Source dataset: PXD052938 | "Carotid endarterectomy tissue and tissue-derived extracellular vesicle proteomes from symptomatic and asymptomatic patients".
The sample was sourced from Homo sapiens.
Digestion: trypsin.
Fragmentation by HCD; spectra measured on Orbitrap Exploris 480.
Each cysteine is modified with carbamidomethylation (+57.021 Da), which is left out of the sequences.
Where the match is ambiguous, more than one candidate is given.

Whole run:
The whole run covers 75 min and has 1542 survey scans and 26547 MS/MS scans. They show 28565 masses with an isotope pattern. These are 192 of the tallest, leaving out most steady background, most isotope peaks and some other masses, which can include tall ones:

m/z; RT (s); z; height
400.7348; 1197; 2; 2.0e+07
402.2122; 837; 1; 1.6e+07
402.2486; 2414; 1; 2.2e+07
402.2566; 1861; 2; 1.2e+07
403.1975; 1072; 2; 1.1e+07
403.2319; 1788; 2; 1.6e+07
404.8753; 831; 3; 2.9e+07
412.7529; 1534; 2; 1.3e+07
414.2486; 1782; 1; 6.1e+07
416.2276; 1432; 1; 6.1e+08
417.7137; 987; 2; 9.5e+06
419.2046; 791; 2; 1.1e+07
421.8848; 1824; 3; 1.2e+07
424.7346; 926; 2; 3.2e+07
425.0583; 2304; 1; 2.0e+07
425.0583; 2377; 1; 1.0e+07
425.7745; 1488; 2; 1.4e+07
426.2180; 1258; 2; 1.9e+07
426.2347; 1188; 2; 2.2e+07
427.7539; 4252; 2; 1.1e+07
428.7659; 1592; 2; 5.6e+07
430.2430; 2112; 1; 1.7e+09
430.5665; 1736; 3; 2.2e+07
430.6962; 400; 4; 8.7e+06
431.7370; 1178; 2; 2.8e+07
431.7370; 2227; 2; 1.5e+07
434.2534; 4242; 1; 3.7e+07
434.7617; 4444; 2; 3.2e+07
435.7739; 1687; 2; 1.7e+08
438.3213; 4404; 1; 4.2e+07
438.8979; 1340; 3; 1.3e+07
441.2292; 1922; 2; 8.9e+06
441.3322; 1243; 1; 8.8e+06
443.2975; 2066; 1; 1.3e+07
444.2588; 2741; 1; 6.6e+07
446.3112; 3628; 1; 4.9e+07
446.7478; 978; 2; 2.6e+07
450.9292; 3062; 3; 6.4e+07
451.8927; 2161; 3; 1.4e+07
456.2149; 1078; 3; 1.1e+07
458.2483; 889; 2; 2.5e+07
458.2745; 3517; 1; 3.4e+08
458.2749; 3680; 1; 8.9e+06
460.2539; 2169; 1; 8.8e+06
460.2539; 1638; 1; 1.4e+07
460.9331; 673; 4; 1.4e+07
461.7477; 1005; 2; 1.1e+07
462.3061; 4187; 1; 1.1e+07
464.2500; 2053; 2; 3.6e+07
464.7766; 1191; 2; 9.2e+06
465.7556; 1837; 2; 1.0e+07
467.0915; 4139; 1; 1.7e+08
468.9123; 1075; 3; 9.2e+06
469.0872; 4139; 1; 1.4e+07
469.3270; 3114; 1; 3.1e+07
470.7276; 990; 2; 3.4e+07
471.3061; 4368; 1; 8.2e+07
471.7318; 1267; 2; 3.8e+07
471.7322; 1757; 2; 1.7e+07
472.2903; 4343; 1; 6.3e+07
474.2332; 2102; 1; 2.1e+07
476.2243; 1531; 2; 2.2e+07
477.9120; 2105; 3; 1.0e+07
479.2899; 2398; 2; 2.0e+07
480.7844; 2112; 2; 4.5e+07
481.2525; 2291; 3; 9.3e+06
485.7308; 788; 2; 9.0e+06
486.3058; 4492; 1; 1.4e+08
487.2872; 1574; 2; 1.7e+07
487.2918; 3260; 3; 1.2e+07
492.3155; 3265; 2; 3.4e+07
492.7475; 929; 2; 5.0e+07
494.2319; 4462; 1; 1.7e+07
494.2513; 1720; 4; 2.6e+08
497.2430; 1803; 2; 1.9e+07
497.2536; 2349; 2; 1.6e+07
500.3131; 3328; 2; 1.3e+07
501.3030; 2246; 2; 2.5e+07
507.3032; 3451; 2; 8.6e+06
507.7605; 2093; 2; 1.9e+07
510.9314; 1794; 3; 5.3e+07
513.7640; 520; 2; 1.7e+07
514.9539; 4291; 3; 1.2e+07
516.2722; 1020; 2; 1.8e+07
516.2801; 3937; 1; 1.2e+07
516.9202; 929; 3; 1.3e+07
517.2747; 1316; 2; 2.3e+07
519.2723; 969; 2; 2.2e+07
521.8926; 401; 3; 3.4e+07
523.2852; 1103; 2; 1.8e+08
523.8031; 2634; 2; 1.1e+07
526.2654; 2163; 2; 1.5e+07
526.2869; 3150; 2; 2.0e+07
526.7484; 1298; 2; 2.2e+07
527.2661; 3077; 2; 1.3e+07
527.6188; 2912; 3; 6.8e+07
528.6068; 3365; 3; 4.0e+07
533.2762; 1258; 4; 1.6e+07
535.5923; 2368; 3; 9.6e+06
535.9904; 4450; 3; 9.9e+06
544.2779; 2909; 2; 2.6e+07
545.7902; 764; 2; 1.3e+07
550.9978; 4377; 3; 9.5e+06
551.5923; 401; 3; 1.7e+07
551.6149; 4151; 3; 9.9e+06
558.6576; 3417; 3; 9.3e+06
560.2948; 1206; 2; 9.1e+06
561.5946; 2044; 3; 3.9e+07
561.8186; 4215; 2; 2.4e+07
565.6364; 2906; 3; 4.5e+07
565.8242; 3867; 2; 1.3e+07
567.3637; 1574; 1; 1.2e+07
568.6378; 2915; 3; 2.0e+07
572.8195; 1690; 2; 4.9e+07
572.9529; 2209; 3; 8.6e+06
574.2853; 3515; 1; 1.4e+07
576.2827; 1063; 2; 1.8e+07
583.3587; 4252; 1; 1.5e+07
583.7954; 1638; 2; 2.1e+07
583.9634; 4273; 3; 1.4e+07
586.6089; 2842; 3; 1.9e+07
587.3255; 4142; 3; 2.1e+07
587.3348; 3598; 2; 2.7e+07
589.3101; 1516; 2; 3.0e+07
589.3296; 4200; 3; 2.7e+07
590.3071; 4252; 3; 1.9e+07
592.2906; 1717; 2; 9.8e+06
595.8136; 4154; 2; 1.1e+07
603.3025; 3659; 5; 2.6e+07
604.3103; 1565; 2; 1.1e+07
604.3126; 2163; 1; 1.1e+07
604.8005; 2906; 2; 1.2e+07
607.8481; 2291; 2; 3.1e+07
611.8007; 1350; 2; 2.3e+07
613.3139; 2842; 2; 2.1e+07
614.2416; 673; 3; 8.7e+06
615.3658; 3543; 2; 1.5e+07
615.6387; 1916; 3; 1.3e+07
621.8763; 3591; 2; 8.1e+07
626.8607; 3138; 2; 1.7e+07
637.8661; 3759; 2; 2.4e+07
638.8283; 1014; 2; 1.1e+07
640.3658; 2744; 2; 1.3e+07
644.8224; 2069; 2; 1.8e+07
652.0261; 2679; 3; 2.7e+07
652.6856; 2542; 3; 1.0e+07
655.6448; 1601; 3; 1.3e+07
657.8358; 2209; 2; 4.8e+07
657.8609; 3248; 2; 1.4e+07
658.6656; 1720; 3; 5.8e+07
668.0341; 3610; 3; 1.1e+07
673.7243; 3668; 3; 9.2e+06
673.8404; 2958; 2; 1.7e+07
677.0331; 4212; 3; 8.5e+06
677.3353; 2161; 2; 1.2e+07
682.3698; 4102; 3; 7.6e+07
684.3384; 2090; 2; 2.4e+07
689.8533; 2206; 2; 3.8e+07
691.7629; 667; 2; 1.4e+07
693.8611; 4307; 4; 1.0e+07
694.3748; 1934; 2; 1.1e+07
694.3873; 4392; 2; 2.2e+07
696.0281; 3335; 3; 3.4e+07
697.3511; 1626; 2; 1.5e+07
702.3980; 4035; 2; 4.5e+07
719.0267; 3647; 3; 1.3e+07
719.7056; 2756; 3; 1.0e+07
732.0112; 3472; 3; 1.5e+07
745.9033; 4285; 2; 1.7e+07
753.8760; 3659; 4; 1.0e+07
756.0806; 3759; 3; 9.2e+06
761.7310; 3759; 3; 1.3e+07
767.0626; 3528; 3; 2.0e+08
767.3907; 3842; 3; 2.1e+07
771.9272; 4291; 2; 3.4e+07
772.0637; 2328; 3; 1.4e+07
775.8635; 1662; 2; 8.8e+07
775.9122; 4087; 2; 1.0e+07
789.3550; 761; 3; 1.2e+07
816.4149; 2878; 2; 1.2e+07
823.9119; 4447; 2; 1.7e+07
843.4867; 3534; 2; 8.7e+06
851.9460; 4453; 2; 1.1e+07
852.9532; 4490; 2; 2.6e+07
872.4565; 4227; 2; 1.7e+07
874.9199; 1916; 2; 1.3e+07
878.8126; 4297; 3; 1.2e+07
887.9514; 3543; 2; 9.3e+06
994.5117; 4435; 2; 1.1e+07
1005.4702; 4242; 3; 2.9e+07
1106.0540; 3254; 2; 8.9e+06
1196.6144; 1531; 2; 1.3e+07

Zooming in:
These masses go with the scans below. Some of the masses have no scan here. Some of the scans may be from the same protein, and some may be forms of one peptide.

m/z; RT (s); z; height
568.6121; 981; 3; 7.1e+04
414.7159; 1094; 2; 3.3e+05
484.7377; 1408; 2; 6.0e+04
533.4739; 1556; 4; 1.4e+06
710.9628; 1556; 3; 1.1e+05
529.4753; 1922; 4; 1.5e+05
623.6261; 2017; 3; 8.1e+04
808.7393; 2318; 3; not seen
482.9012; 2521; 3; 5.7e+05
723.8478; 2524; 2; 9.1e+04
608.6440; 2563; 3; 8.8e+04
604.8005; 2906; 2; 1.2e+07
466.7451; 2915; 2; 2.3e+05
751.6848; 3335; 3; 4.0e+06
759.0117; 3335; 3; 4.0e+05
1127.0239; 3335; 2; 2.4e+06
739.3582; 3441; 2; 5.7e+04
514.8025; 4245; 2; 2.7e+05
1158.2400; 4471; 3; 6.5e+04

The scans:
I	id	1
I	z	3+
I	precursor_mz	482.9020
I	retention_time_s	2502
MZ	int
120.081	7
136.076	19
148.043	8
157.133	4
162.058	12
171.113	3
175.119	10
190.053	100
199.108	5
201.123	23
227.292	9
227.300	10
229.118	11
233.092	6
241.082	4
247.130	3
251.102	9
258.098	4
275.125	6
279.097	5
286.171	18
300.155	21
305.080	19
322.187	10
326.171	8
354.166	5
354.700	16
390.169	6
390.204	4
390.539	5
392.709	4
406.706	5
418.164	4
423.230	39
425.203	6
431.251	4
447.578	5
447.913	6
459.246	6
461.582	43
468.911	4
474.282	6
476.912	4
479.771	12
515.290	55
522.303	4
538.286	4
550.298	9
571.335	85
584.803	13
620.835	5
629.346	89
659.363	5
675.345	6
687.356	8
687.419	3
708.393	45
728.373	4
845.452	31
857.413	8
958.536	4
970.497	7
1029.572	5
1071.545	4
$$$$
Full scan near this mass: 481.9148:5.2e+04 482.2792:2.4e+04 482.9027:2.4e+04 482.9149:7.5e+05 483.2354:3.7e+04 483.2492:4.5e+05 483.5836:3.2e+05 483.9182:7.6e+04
Candidate: YDPTIEDFYRK (90%)
From: Ras-related protein Rap-2a (RAP2A, P10114) (or a close relative)
Fragment matches:
136.076 → imm(Y)
584.803 → y9(2+)
251.102 → a2
857.413 → y6
970.497 → y7
120.081 → imm(F)
279.097 → b2
390.539 → y9(3+) 13C
390.204 → y9(3+)
728.373 → y5
1071.545 → y8

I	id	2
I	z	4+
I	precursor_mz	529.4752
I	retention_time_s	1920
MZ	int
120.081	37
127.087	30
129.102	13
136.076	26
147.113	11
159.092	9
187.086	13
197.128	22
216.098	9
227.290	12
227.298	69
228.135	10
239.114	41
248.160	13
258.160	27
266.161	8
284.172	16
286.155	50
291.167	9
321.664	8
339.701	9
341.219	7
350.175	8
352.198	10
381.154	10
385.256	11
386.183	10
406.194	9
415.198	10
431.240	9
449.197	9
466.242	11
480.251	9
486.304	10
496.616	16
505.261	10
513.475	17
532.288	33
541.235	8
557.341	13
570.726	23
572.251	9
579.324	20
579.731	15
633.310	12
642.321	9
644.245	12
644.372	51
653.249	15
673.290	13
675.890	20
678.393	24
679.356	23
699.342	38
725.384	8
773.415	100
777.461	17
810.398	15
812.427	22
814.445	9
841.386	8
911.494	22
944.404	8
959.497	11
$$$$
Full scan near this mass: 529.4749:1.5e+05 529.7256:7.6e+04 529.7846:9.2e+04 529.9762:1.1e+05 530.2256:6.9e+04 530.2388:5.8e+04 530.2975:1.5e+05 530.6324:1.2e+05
Candidate: PSQMEHAM[Oxidation]ETM[Oxidation]MFTFHK (50%) or PSQM[Oxidation]EHAMETM[Oxidation]MFTFHK (45%)
From: Protein S100-A10 (S100A10, P60903)
Fragment matches, taking the likeliest candidate:
120.081 → imm(F)
532.288 → y4
570.726 → b10-18(2+)
679.356 → y5
513.475 → parent-64(4+)
284.172 → y2
579.731 → b10(2+)
810.398 → y6
653.249 → b11(2+)
129.102 → y1-18
644.245 → b11-18(2+)
147.113 → y1
431.240 → y3
266.161 → y2-18
Another precursor seems to contribute: VWESATPLR, 2+, precursor 529.78. Ions: b2 286.155, y3 385.256, b3 415.198, y4 486.304, y5 557.341, y6 644.372, y7 773.415, y8 959.497

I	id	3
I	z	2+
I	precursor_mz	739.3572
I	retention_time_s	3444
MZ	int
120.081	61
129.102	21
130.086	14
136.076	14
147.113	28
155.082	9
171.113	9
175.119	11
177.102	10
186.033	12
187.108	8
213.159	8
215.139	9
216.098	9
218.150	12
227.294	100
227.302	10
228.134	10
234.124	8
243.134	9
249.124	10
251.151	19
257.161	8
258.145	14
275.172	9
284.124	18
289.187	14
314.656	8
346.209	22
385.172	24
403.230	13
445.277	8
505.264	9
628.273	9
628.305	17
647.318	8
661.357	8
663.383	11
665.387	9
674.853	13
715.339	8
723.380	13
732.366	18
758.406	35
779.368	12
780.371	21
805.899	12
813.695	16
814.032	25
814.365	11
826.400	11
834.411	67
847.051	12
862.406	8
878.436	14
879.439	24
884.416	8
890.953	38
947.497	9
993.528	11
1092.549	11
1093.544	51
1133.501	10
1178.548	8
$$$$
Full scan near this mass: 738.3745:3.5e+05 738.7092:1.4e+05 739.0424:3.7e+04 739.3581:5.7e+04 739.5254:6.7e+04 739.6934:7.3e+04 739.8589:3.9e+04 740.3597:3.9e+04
Candidate: PGETPSWTGSGFVR (70%)
From: Laminin subunit beta-2 (LAMB2, P55268), if the peptide is right
Fragment matches:
120.081 → imm(F)
1093.544 → y10
385.172 → b4
284.124 → b3
723.380 → y7
175.119 → y1
155.082 → b2
257.161 → y2-17

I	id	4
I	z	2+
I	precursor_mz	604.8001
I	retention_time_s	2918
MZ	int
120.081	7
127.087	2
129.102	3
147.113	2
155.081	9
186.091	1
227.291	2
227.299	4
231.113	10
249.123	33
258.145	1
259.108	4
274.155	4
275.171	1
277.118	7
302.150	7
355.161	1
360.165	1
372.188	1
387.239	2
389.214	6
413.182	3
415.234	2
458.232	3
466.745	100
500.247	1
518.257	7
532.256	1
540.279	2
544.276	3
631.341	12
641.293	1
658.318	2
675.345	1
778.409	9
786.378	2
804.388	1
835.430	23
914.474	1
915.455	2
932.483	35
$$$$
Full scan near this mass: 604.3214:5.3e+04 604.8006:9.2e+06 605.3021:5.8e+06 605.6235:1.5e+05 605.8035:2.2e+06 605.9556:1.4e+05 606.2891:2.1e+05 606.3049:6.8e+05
Candidate: EFPGFLENQK (99%)
From: Protein S100-A10 (S100A10, P60903)
Fragment matches:
466.745 → y8(2+)
932.483 → y8
249.123 → a2
835.430 → y7
631.341 → y5
155.081 → PG internal
778.409 → y6
518.257 → y4
302.150 → FPG internal
120.081 → imm(F)
277.118 → b2
389.214 → y3
259.108 → b2-18
544.276 → PGFLE internal
458.232 → y8-17(2+)
129.102 → y1-18
413.182 → b4-18
415.234 → PGFL internal
915.455 → y8-17
147.113 → y1
540.279 → y9(2+)
127.087 → PG-28 internal
658.318 → PGFLEN internal
372.188 → y3-17
275.171 → y2
500.247 → y4-18
258.145 → y2-17
914.474 → y8-18

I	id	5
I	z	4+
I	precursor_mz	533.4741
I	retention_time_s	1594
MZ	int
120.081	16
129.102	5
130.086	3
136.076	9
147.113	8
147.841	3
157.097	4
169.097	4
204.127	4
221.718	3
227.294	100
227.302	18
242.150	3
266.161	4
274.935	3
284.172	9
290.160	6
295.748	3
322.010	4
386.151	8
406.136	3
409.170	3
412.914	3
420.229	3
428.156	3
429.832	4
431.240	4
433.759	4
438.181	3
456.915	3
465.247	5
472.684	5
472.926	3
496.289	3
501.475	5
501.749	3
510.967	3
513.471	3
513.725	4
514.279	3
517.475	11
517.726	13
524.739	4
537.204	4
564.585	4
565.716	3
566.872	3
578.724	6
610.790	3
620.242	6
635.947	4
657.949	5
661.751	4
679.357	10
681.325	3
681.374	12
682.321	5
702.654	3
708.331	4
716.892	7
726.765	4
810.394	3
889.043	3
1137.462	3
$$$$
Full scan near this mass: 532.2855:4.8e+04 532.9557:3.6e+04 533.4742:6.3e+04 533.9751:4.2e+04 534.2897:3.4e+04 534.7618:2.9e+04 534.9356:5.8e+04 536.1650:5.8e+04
Candidate: PSQM[Dioxidation]EHAMETM[Oxidation]MFTFHK (20%) or PSQMEHAM[Dioxidation]ETM[Oxidation]MFTFHK (15%)
From: Protein S100-A10 (S100A10, P60903), if the peptide is right
Fragment matches, taking the likeliest candidate:
120.081 → imm(F)
517.726 → parent-64(4+) 13C
517.475 → parent-64(4+)
679.357 → y5
284.172 → y2
147.113 → y1
578.724 → b10-18(2+)
129.102 → y1-18
472.684 → b8(2+)
266.161 → y2-18
431.240 → y3
726.765 → b12(2+)
537.204 → b9(2+)
157.097 → a2
130.086 → y1-17
810.394 → y6
514.279 → y4-18

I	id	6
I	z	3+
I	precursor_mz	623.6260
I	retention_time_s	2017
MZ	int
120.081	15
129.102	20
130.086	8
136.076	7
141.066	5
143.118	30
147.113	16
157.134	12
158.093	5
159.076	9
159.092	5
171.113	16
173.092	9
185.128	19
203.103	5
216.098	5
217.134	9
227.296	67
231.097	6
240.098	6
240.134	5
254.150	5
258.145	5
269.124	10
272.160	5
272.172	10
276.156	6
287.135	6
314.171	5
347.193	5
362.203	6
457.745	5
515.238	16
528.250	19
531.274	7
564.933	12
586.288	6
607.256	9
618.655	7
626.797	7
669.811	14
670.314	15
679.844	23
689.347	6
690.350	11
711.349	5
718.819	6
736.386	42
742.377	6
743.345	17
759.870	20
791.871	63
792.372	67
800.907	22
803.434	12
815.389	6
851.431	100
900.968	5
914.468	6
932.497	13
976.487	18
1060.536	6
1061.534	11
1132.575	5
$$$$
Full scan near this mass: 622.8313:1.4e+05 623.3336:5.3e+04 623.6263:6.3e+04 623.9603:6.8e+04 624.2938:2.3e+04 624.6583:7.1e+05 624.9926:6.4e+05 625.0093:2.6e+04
Candidate: ASQPFSM[Oxidation]QPHGVFYEK (99%)
From: Hephaestin (HEPH, Q9BQS7)
Fragment matches:
792.372 → y13(2+) 13C
791.871 → y13(2+)
129.102 → y1-18
759.870 → y13-64(2+)
528.250 → y13(3+)
976.487 → y8
743.345 → y12(2+)
147.113 → y1
670.314 → y11(2+) 13C
120.081 → imm(F)
669.811 → y11(2+)
269.124 → b3-18
607.256 → PFSM[Oxidation]Q internal
159.076 → b2
130.086 → y1-17
136.076 → imm(Y)
276.156 → y2
742.377 → y6
586.288 → y4
287.135 → b3
711.349 → y12-64(2+)
141.066 → b2-18
258.145 → y2-18

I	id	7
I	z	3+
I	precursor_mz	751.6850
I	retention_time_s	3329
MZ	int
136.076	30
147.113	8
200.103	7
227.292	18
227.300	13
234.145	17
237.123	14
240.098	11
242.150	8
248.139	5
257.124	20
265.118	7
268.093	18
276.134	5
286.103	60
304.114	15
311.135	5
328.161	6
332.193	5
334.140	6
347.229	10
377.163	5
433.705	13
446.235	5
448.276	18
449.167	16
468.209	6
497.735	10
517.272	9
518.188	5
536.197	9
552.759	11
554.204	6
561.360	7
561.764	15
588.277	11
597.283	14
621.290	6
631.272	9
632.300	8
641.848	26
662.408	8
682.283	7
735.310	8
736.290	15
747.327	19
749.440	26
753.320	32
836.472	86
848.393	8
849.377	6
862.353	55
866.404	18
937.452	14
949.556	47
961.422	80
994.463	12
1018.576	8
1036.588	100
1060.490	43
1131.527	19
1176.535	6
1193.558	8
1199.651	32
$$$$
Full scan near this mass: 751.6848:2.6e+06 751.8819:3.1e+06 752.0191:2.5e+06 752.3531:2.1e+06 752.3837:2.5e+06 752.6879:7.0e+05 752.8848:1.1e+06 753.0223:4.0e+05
Candidate: QFYDQALQQAVVDDDANNAK (99%)
From: CD81 antigen (CD81, P60033)
Fragment matches:
961.422 → y9
862.353 → y8
1060.490 → y10
753.320 → b6
136.076 → imm(Y)
1131.527 → y11
747.327 → y7
866.404 → b7
736.290 → b6-17
994.463 → b8
517.272 → y5
848.393 → b7-18
1193.558 → b10
735.310 → b6-18
632.300 → y6
147.113 → y1
682.283 → b5
849.377 → b7-17
1176.535 → b10-17
621.290 → y12-18(2+)
328.161 → QQA internal
446.235 → y4
248.139 → a2
276.134 → b2
332.193 → y3
Another precursor seems to contribute: DSTYSLSSTLTLSK, 2+, precursor 751.88. Ions: y2 234.145, b3 304.114, y3 347.229, y4 448.276, y5 561.360, y6 662.408, y7 749.440, y8 836.472, y9 949.556, y10 1036.588, y11 1199.651

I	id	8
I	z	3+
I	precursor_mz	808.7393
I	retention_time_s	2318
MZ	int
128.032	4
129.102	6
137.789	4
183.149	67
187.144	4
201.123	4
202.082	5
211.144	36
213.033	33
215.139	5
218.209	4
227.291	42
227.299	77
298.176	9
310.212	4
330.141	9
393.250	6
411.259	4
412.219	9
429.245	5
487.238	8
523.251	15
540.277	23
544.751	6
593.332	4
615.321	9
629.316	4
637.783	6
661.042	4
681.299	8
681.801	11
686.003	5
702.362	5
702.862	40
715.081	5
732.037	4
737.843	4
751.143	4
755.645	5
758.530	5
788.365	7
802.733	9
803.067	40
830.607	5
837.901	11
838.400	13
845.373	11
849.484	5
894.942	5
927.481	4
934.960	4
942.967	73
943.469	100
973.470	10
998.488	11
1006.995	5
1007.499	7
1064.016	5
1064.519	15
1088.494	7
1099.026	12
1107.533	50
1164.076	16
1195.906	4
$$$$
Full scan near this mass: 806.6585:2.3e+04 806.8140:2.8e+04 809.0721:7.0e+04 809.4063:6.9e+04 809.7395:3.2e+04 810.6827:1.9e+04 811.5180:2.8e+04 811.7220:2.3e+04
Candidate: PLSNQPIVTISADDKDDTANGPR (99%)
From: Cadherin-11 (CDH11, P55287)
Fragment matches:
943.469 → y18(2+) 13C
942.967 → y18(2+)
183.149 → a2
1107.533 → y21(2+)
803.067 → parent-17(3+)
211.144 → b2
540.277 → b5
1164.076 → y22(2+)
523.251 → b5-17
838.400 → y16(2+) 13C
1099.026 → y21-17(2+)
998.488 → y19-17(2+)
845.373 → y8
681.801 → y13(2+) 13C
837.901 → y16(2+)
973.470 → y9
298.176 → b3
330.141 → SNQ internal
615.321 → y6
412.219 → b4
802.733 → parent-18(3+)
487.238 → y9(2+)
681.299 → y13(2+)
1007.499 → y19(2+) 13C
788.365 → y15(2+)
1088.494 → y10
544.751 → y10(2+)
637.783 → y12(2+)
202.082 → SN internal
1064.016 → y20(2+)
1006.995 → y19(2+)
215.139 → TI internal
849.484 → b8
737.843 → y14(2+)
187.144 → TI-28 internal
201.123 → LS internal
411.259 → PIVT internal
310.212 → PIV internal

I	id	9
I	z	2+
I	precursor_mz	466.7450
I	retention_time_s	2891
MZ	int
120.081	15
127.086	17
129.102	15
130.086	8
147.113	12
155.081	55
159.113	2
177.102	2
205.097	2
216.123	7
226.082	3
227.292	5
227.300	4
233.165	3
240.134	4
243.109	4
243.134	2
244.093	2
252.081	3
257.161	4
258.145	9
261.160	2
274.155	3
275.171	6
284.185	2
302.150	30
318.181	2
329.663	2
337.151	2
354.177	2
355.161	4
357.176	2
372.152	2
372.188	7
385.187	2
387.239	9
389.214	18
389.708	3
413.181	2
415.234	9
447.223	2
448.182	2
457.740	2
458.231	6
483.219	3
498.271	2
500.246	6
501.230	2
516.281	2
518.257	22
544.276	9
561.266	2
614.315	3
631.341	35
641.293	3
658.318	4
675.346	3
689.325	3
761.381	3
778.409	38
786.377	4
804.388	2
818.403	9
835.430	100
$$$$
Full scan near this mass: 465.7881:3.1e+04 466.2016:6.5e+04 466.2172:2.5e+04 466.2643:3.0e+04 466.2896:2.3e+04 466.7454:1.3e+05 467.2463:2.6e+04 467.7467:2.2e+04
Relative to scan 4, the neutral mass is about 276.11 Da lighter. Recurring here: scan 4's y1, y2, y3, y4, y5, y6 and y7.
Candidate: PGFLENQK (99%)
From: Protein S100-A10 (S100A10, P60903)
Fragment matches:
835.430 → y7
155.081 → b2
778.409 → y6
631.341 → y5
302.150 → b3
518.257 → y4
389.214 → y3
127.086 → a2
120.081 → imm(F)
129.102 → y1-18
147.113 → y1
818.403 → y7-17
258.145 → y2-17
544.276 → b5
415.234 → b4
387.239 → a4
130.086 → y1-17
372.188 → y3-17
275.171 → y2
458.231 → parent-17(2+)
500.246 → y4-18
243.109 → NQ internal
257.161 → y2-18
786.377 → b7
658.318 → b6
274.155 → a3
641.293 → b6-17
761.381 → y6-17
233.165 → FL-28 internal
614.315 → y5-17
226.082 → EN-18 internal
389.708 → y6(2+)
501.230 → y4-17
318.181 → GFL internal
516.281 → a5
244.093 → EN internal
177.102 → GF-28 internal
447.223 → GFLE internal
457.740 → parent-18(2+)
357.176 → LEN internal
205.097 → GF internal
372.152 → ENQ internal
261.160 → FL internal
243.134 → LE internal

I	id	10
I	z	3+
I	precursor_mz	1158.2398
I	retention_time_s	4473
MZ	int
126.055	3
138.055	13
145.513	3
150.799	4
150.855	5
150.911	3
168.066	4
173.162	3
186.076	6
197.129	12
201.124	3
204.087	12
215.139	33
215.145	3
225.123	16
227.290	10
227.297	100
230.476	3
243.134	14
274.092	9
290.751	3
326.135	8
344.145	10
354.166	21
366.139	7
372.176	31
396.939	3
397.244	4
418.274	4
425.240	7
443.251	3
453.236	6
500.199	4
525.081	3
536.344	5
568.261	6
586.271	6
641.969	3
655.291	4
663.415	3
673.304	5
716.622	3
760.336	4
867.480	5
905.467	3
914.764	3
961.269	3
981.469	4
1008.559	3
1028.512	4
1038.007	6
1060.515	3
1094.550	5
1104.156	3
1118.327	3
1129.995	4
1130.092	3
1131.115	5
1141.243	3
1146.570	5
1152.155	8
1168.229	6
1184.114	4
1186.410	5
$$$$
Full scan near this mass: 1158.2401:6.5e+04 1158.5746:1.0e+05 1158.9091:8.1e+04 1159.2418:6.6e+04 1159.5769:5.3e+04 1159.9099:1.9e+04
Candidate: EIEVDSSPSVLEILDTAGTEQFASM[Oxidation]RDLYIK (90%)
From: Ras-related protein Rap-2a (RAP2A, P10114) (or a close relative)
Fragment matches:
215.139 → a2
372.176 → b3
354.166 → b3-18
225.123 → b2-18
243.134 → b2
344.145 → EVD internal
326.135 → EVD-18 internal
1038.007 → y18(2+)
586.271 → b5
453.236 → b4-18
568.261 → b5-18
536.344 → y4
1094.550 → y19(2+)
673.304 → b6
655.291 → b6-18
397.244 → PSVL internal
760.336 → b7
981.469 → y17(2+)
443.251 → ILDT internal

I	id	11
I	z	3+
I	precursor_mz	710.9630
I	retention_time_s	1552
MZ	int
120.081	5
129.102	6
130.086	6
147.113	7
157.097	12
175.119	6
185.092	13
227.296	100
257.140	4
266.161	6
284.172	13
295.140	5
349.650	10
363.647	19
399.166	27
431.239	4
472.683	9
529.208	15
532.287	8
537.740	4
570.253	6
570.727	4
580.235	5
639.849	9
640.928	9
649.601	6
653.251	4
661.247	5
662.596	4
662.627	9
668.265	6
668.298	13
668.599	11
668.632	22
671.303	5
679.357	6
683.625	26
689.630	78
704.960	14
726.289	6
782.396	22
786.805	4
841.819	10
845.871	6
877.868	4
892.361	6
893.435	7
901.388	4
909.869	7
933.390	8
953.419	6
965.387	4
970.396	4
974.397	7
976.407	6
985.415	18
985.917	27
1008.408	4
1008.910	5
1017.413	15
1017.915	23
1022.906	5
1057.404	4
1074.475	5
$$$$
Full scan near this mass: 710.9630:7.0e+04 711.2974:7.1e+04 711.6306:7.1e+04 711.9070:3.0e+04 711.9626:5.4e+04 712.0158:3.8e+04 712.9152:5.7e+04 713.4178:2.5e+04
Candidate: PSQM[Oxidation]EHAMETM[Dioxidation]MFTFHK (75%) or PSQM[Oxidation]EHAMETMM[Dioxidation]FTFHK (10%)
From: Protein S100-A10 (S100A10, P60903)
Fragment matches, taking the likeliest candidate:
689.630 → parent-64(3+)
985.917 → y16-64(2+) 13C
399.166 → b7(2+)
1017.915 → y16(2+) 13C
363.647 → b6(2+)
985.415 → y16-64(2+)
529.208 → b9(2+)
1017.413 → y16(2+)
704.960 → parent-18(3+)
185.092 → b2
284.172 → y2
157.097 → a2
841.819 → b14-18(2+)
532.287 → y4
909.869 → y14(2+)
147.113 → y1
266.161 → y2-18
726.289 → b6
129.102 → y1-18
679.357 → y5
130.086 → y1-17
649.601 → y15(3+)
1008.910 → y16-17(2+)
1074.475 → y8
661.247 → b11(2+)
295.140 → b3-18
120.081 → imm(F)
537.740 → y8(2+)
1057.404 → b9
965.387 → y15-17(2+)
431.239 → y3
877.868 → y14-64(2+)
1008.408 → y16-18(2+)
570.727 → b10-18(2+)

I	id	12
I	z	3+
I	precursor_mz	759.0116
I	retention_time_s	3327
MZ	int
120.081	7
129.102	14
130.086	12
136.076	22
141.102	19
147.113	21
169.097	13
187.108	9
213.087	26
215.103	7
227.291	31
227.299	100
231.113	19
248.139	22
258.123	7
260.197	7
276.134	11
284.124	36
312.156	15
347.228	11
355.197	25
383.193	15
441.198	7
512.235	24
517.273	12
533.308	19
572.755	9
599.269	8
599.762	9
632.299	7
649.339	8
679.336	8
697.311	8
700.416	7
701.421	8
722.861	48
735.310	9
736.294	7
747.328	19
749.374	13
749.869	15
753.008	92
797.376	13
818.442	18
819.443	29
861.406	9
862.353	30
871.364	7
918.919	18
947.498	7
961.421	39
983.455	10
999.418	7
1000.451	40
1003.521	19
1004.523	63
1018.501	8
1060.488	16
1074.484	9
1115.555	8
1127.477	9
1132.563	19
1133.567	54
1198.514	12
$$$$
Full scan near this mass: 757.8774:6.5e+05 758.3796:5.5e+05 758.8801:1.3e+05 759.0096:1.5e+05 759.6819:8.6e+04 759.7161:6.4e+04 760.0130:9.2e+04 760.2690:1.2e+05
Candidate: not identified

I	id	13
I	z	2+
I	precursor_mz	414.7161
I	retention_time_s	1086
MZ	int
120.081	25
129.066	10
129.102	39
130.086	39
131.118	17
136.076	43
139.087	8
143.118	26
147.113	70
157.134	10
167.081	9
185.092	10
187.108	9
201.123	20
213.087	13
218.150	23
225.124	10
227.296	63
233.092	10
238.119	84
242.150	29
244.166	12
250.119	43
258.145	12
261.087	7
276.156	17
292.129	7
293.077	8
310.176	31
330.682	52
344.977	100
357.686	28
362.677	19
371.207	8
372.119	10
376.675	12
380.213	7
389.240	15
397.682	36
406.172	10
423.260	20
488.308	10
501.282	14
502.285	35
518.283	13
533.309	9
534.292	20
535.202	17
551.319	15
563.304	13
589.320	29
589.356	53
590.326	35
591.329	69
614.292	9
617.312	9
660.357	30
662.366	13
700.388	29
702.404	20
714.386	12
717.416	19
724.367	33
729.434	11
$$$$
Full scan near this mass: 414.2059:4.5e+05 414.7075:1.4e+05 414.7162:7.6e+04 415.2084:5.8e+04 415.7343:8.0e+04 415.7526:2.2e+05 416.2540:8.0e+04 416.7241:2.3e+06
Candidate: unidentified

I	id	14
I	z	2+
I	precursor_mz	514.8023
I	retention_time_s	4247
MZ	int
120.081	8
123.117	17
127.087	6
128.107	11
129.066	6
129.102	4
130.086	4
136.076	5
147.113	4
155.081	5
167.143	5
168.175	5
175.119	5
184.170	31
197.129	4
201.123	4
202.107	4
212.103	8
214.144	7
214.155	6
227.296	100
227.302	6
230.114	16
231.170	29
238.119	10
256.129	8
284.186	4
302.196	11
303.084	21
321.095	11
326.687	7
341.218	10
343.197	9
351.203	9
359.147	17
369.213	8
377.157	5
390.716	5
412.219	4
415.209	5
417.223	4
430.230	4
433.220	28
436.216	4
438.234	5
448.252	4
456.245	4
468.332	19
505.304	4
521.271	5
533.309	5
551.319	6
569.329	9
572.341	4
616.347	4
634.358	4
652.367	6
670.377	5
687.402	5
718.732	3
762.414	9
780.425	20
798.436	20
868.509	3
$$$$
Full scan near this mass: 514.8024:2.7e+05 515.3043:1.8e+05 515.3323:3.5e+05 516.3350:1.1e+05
Candidate: GPTISLTQIV (99%)
From: V-type proton ATPase subunit S1 (ATP6AP1, Q15904)
Fragment matches:
231.170 → y2
780.425 → b8-18
798.436 → b8
341.218 → y3-18
238.119 → b3-18
569.329 → b6
343.197 → LTQ internal
351.203 → b4-18
256.129 → b3
369.213 → b4
127.087 → a2
551.319 → b6-18
652.367 → b7-18
670.377 → b7
438.234 → b5-18
155.081 → b2
456.245 → b5
430.230 → SLTQ internal

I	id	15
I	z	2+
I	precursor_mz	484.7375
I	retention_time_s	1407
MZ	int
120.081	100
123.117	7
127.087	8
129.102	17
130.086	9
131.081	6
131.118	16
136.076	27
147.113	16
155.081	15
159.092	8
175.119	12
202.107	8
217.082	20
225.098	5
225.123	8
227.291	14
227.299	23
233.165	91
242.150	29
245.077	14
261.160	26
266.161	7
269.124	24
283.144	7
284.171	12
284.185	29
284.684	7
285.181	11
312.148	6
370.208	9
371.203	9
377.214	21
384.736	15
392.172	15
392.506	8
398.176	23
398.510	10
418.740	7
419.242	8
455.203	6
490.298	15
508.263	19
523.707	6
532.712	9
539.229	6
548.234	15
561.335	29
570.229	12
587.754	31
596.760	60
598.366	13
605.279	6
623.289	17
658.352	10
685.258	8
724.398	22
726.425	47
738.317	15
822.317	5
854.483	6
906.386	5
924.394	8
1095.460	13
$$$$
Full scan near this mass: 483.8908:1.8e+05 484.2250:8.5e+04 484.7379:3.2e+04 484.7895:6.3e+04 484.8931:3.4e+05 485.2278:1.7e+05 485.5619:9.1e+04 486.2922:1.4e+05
Candidate: DEYALTTR (90%)
From: Atrial natriuretic peptide receptor 1 (NPR1, P16066)
Fragment matches:
561.335 → y5
136.076 → imm(Y)
724.398 → y6
377.214 → y3
217.082 → a2
490.298 → y4
245.077 → b2
175.119 → y1

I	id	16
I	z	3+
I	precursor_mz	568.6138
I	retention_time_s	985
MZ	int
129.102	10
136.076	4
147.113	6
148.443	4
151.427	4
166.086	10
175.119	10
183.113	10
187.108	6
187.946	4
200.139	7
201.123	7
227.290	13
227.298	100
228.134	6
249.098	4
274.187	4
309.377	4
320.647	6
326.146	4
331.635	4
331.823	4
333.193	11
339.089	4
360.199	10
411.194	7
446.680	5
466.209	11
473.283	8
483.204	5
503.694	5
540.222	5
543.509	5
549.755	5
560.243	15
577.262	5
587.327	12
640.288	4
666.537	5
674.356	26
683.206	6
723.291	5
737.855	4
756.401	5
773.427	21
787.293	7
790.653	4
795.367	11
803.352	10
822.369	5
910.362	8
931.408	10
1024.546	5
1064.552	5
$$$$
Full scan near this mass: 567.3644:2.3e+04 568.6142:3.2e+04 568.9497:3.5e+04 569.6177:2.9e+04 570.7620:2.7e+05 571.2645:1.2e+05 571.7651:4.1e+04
Candidate: VM[Oxidation]QHQYQVSNLGQR (99%)
From: Integrin alpha-M (ITGAM, P11215)
Fragment matches:
674.356 → y6
773.427 → y7
587.327 → y5
466.209 → b7(2+)
803.352 → b6
931.408 → b7
183.113 → b2-64
360.199 → y3
175.119 → y1
473.283 → y4
320.647 → b5(2+)
756.401 → y7-17
1064.552 → y9
640.288 → b5
136.076 → imm(Y)

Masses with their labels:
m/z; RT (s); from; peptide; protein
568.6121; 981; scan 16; VM[Oxidation]QHQYQVSNLGQR; ITGAM
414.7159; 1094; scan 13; no label; -
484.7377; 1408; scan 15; DEYALTTR; NPR1
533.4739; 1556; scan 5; PSQM[Dioxidation]EHAMETM[Oxidation]MFTFHK (only a guess); S100A10, if the peptide is right
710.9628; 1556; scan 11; PSQM[Oxidation]EHAMETM[Dioxidation]MFTFHK (site uncertain); S100A10
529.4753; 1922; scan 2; PSQMEHAM[Oxidation]ETM[Oxidation]MFTFHK (site uncertain); S100A10
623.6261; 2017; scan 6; ASQPFSM[Oxidation]QPHGVFYEK; HEPH
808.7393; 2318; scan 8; PLSNQPIVTISADDKDDTANGPR; CDH11
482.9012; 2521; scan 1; YDPTIEDFYRK; RAP2A (or a close relative)
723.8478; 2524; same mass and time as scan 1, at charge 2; YDPTIEDFYRK; RAP2A (or a close relative)
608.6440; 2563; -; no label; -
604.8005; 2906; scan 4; EFPGFLENQK; S100A10
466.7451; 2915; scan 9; PGFLENQK; S100A10
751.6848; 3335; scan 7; QFYDQALQQAVVDDDANNAK; CD81
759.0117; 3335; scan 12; no label; -
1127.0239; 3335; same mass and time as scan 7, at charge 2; QFYDQALQQAVVDDDANNAK; CD81
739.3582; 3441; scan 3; PGETPSWTGSGFVR (uncertain); LAMB2, if the peptide is right
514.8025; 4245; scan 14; GPTISLTQIV; ATP6AP1
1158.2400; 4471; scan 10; EIEVDSSPSVLEILDTAGTEQFASM[Oxidation]RDLYIK; RAP2A (or a close relative)

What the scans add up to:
- Scans 1 and 10: 2 peptides of Ras-related protein Rap-2a (RAP2A, P10114). These scans cover residues 32-73 of its 183 residues. Each could also come from a close relative.
- Scans 2, 4, 9 and 11: 3 peptides of Protein S100-A10 (S100A10, P60903). These scans cover residues 2-18 and 38-47 of its 97 residues. Scan 5 may belong here too.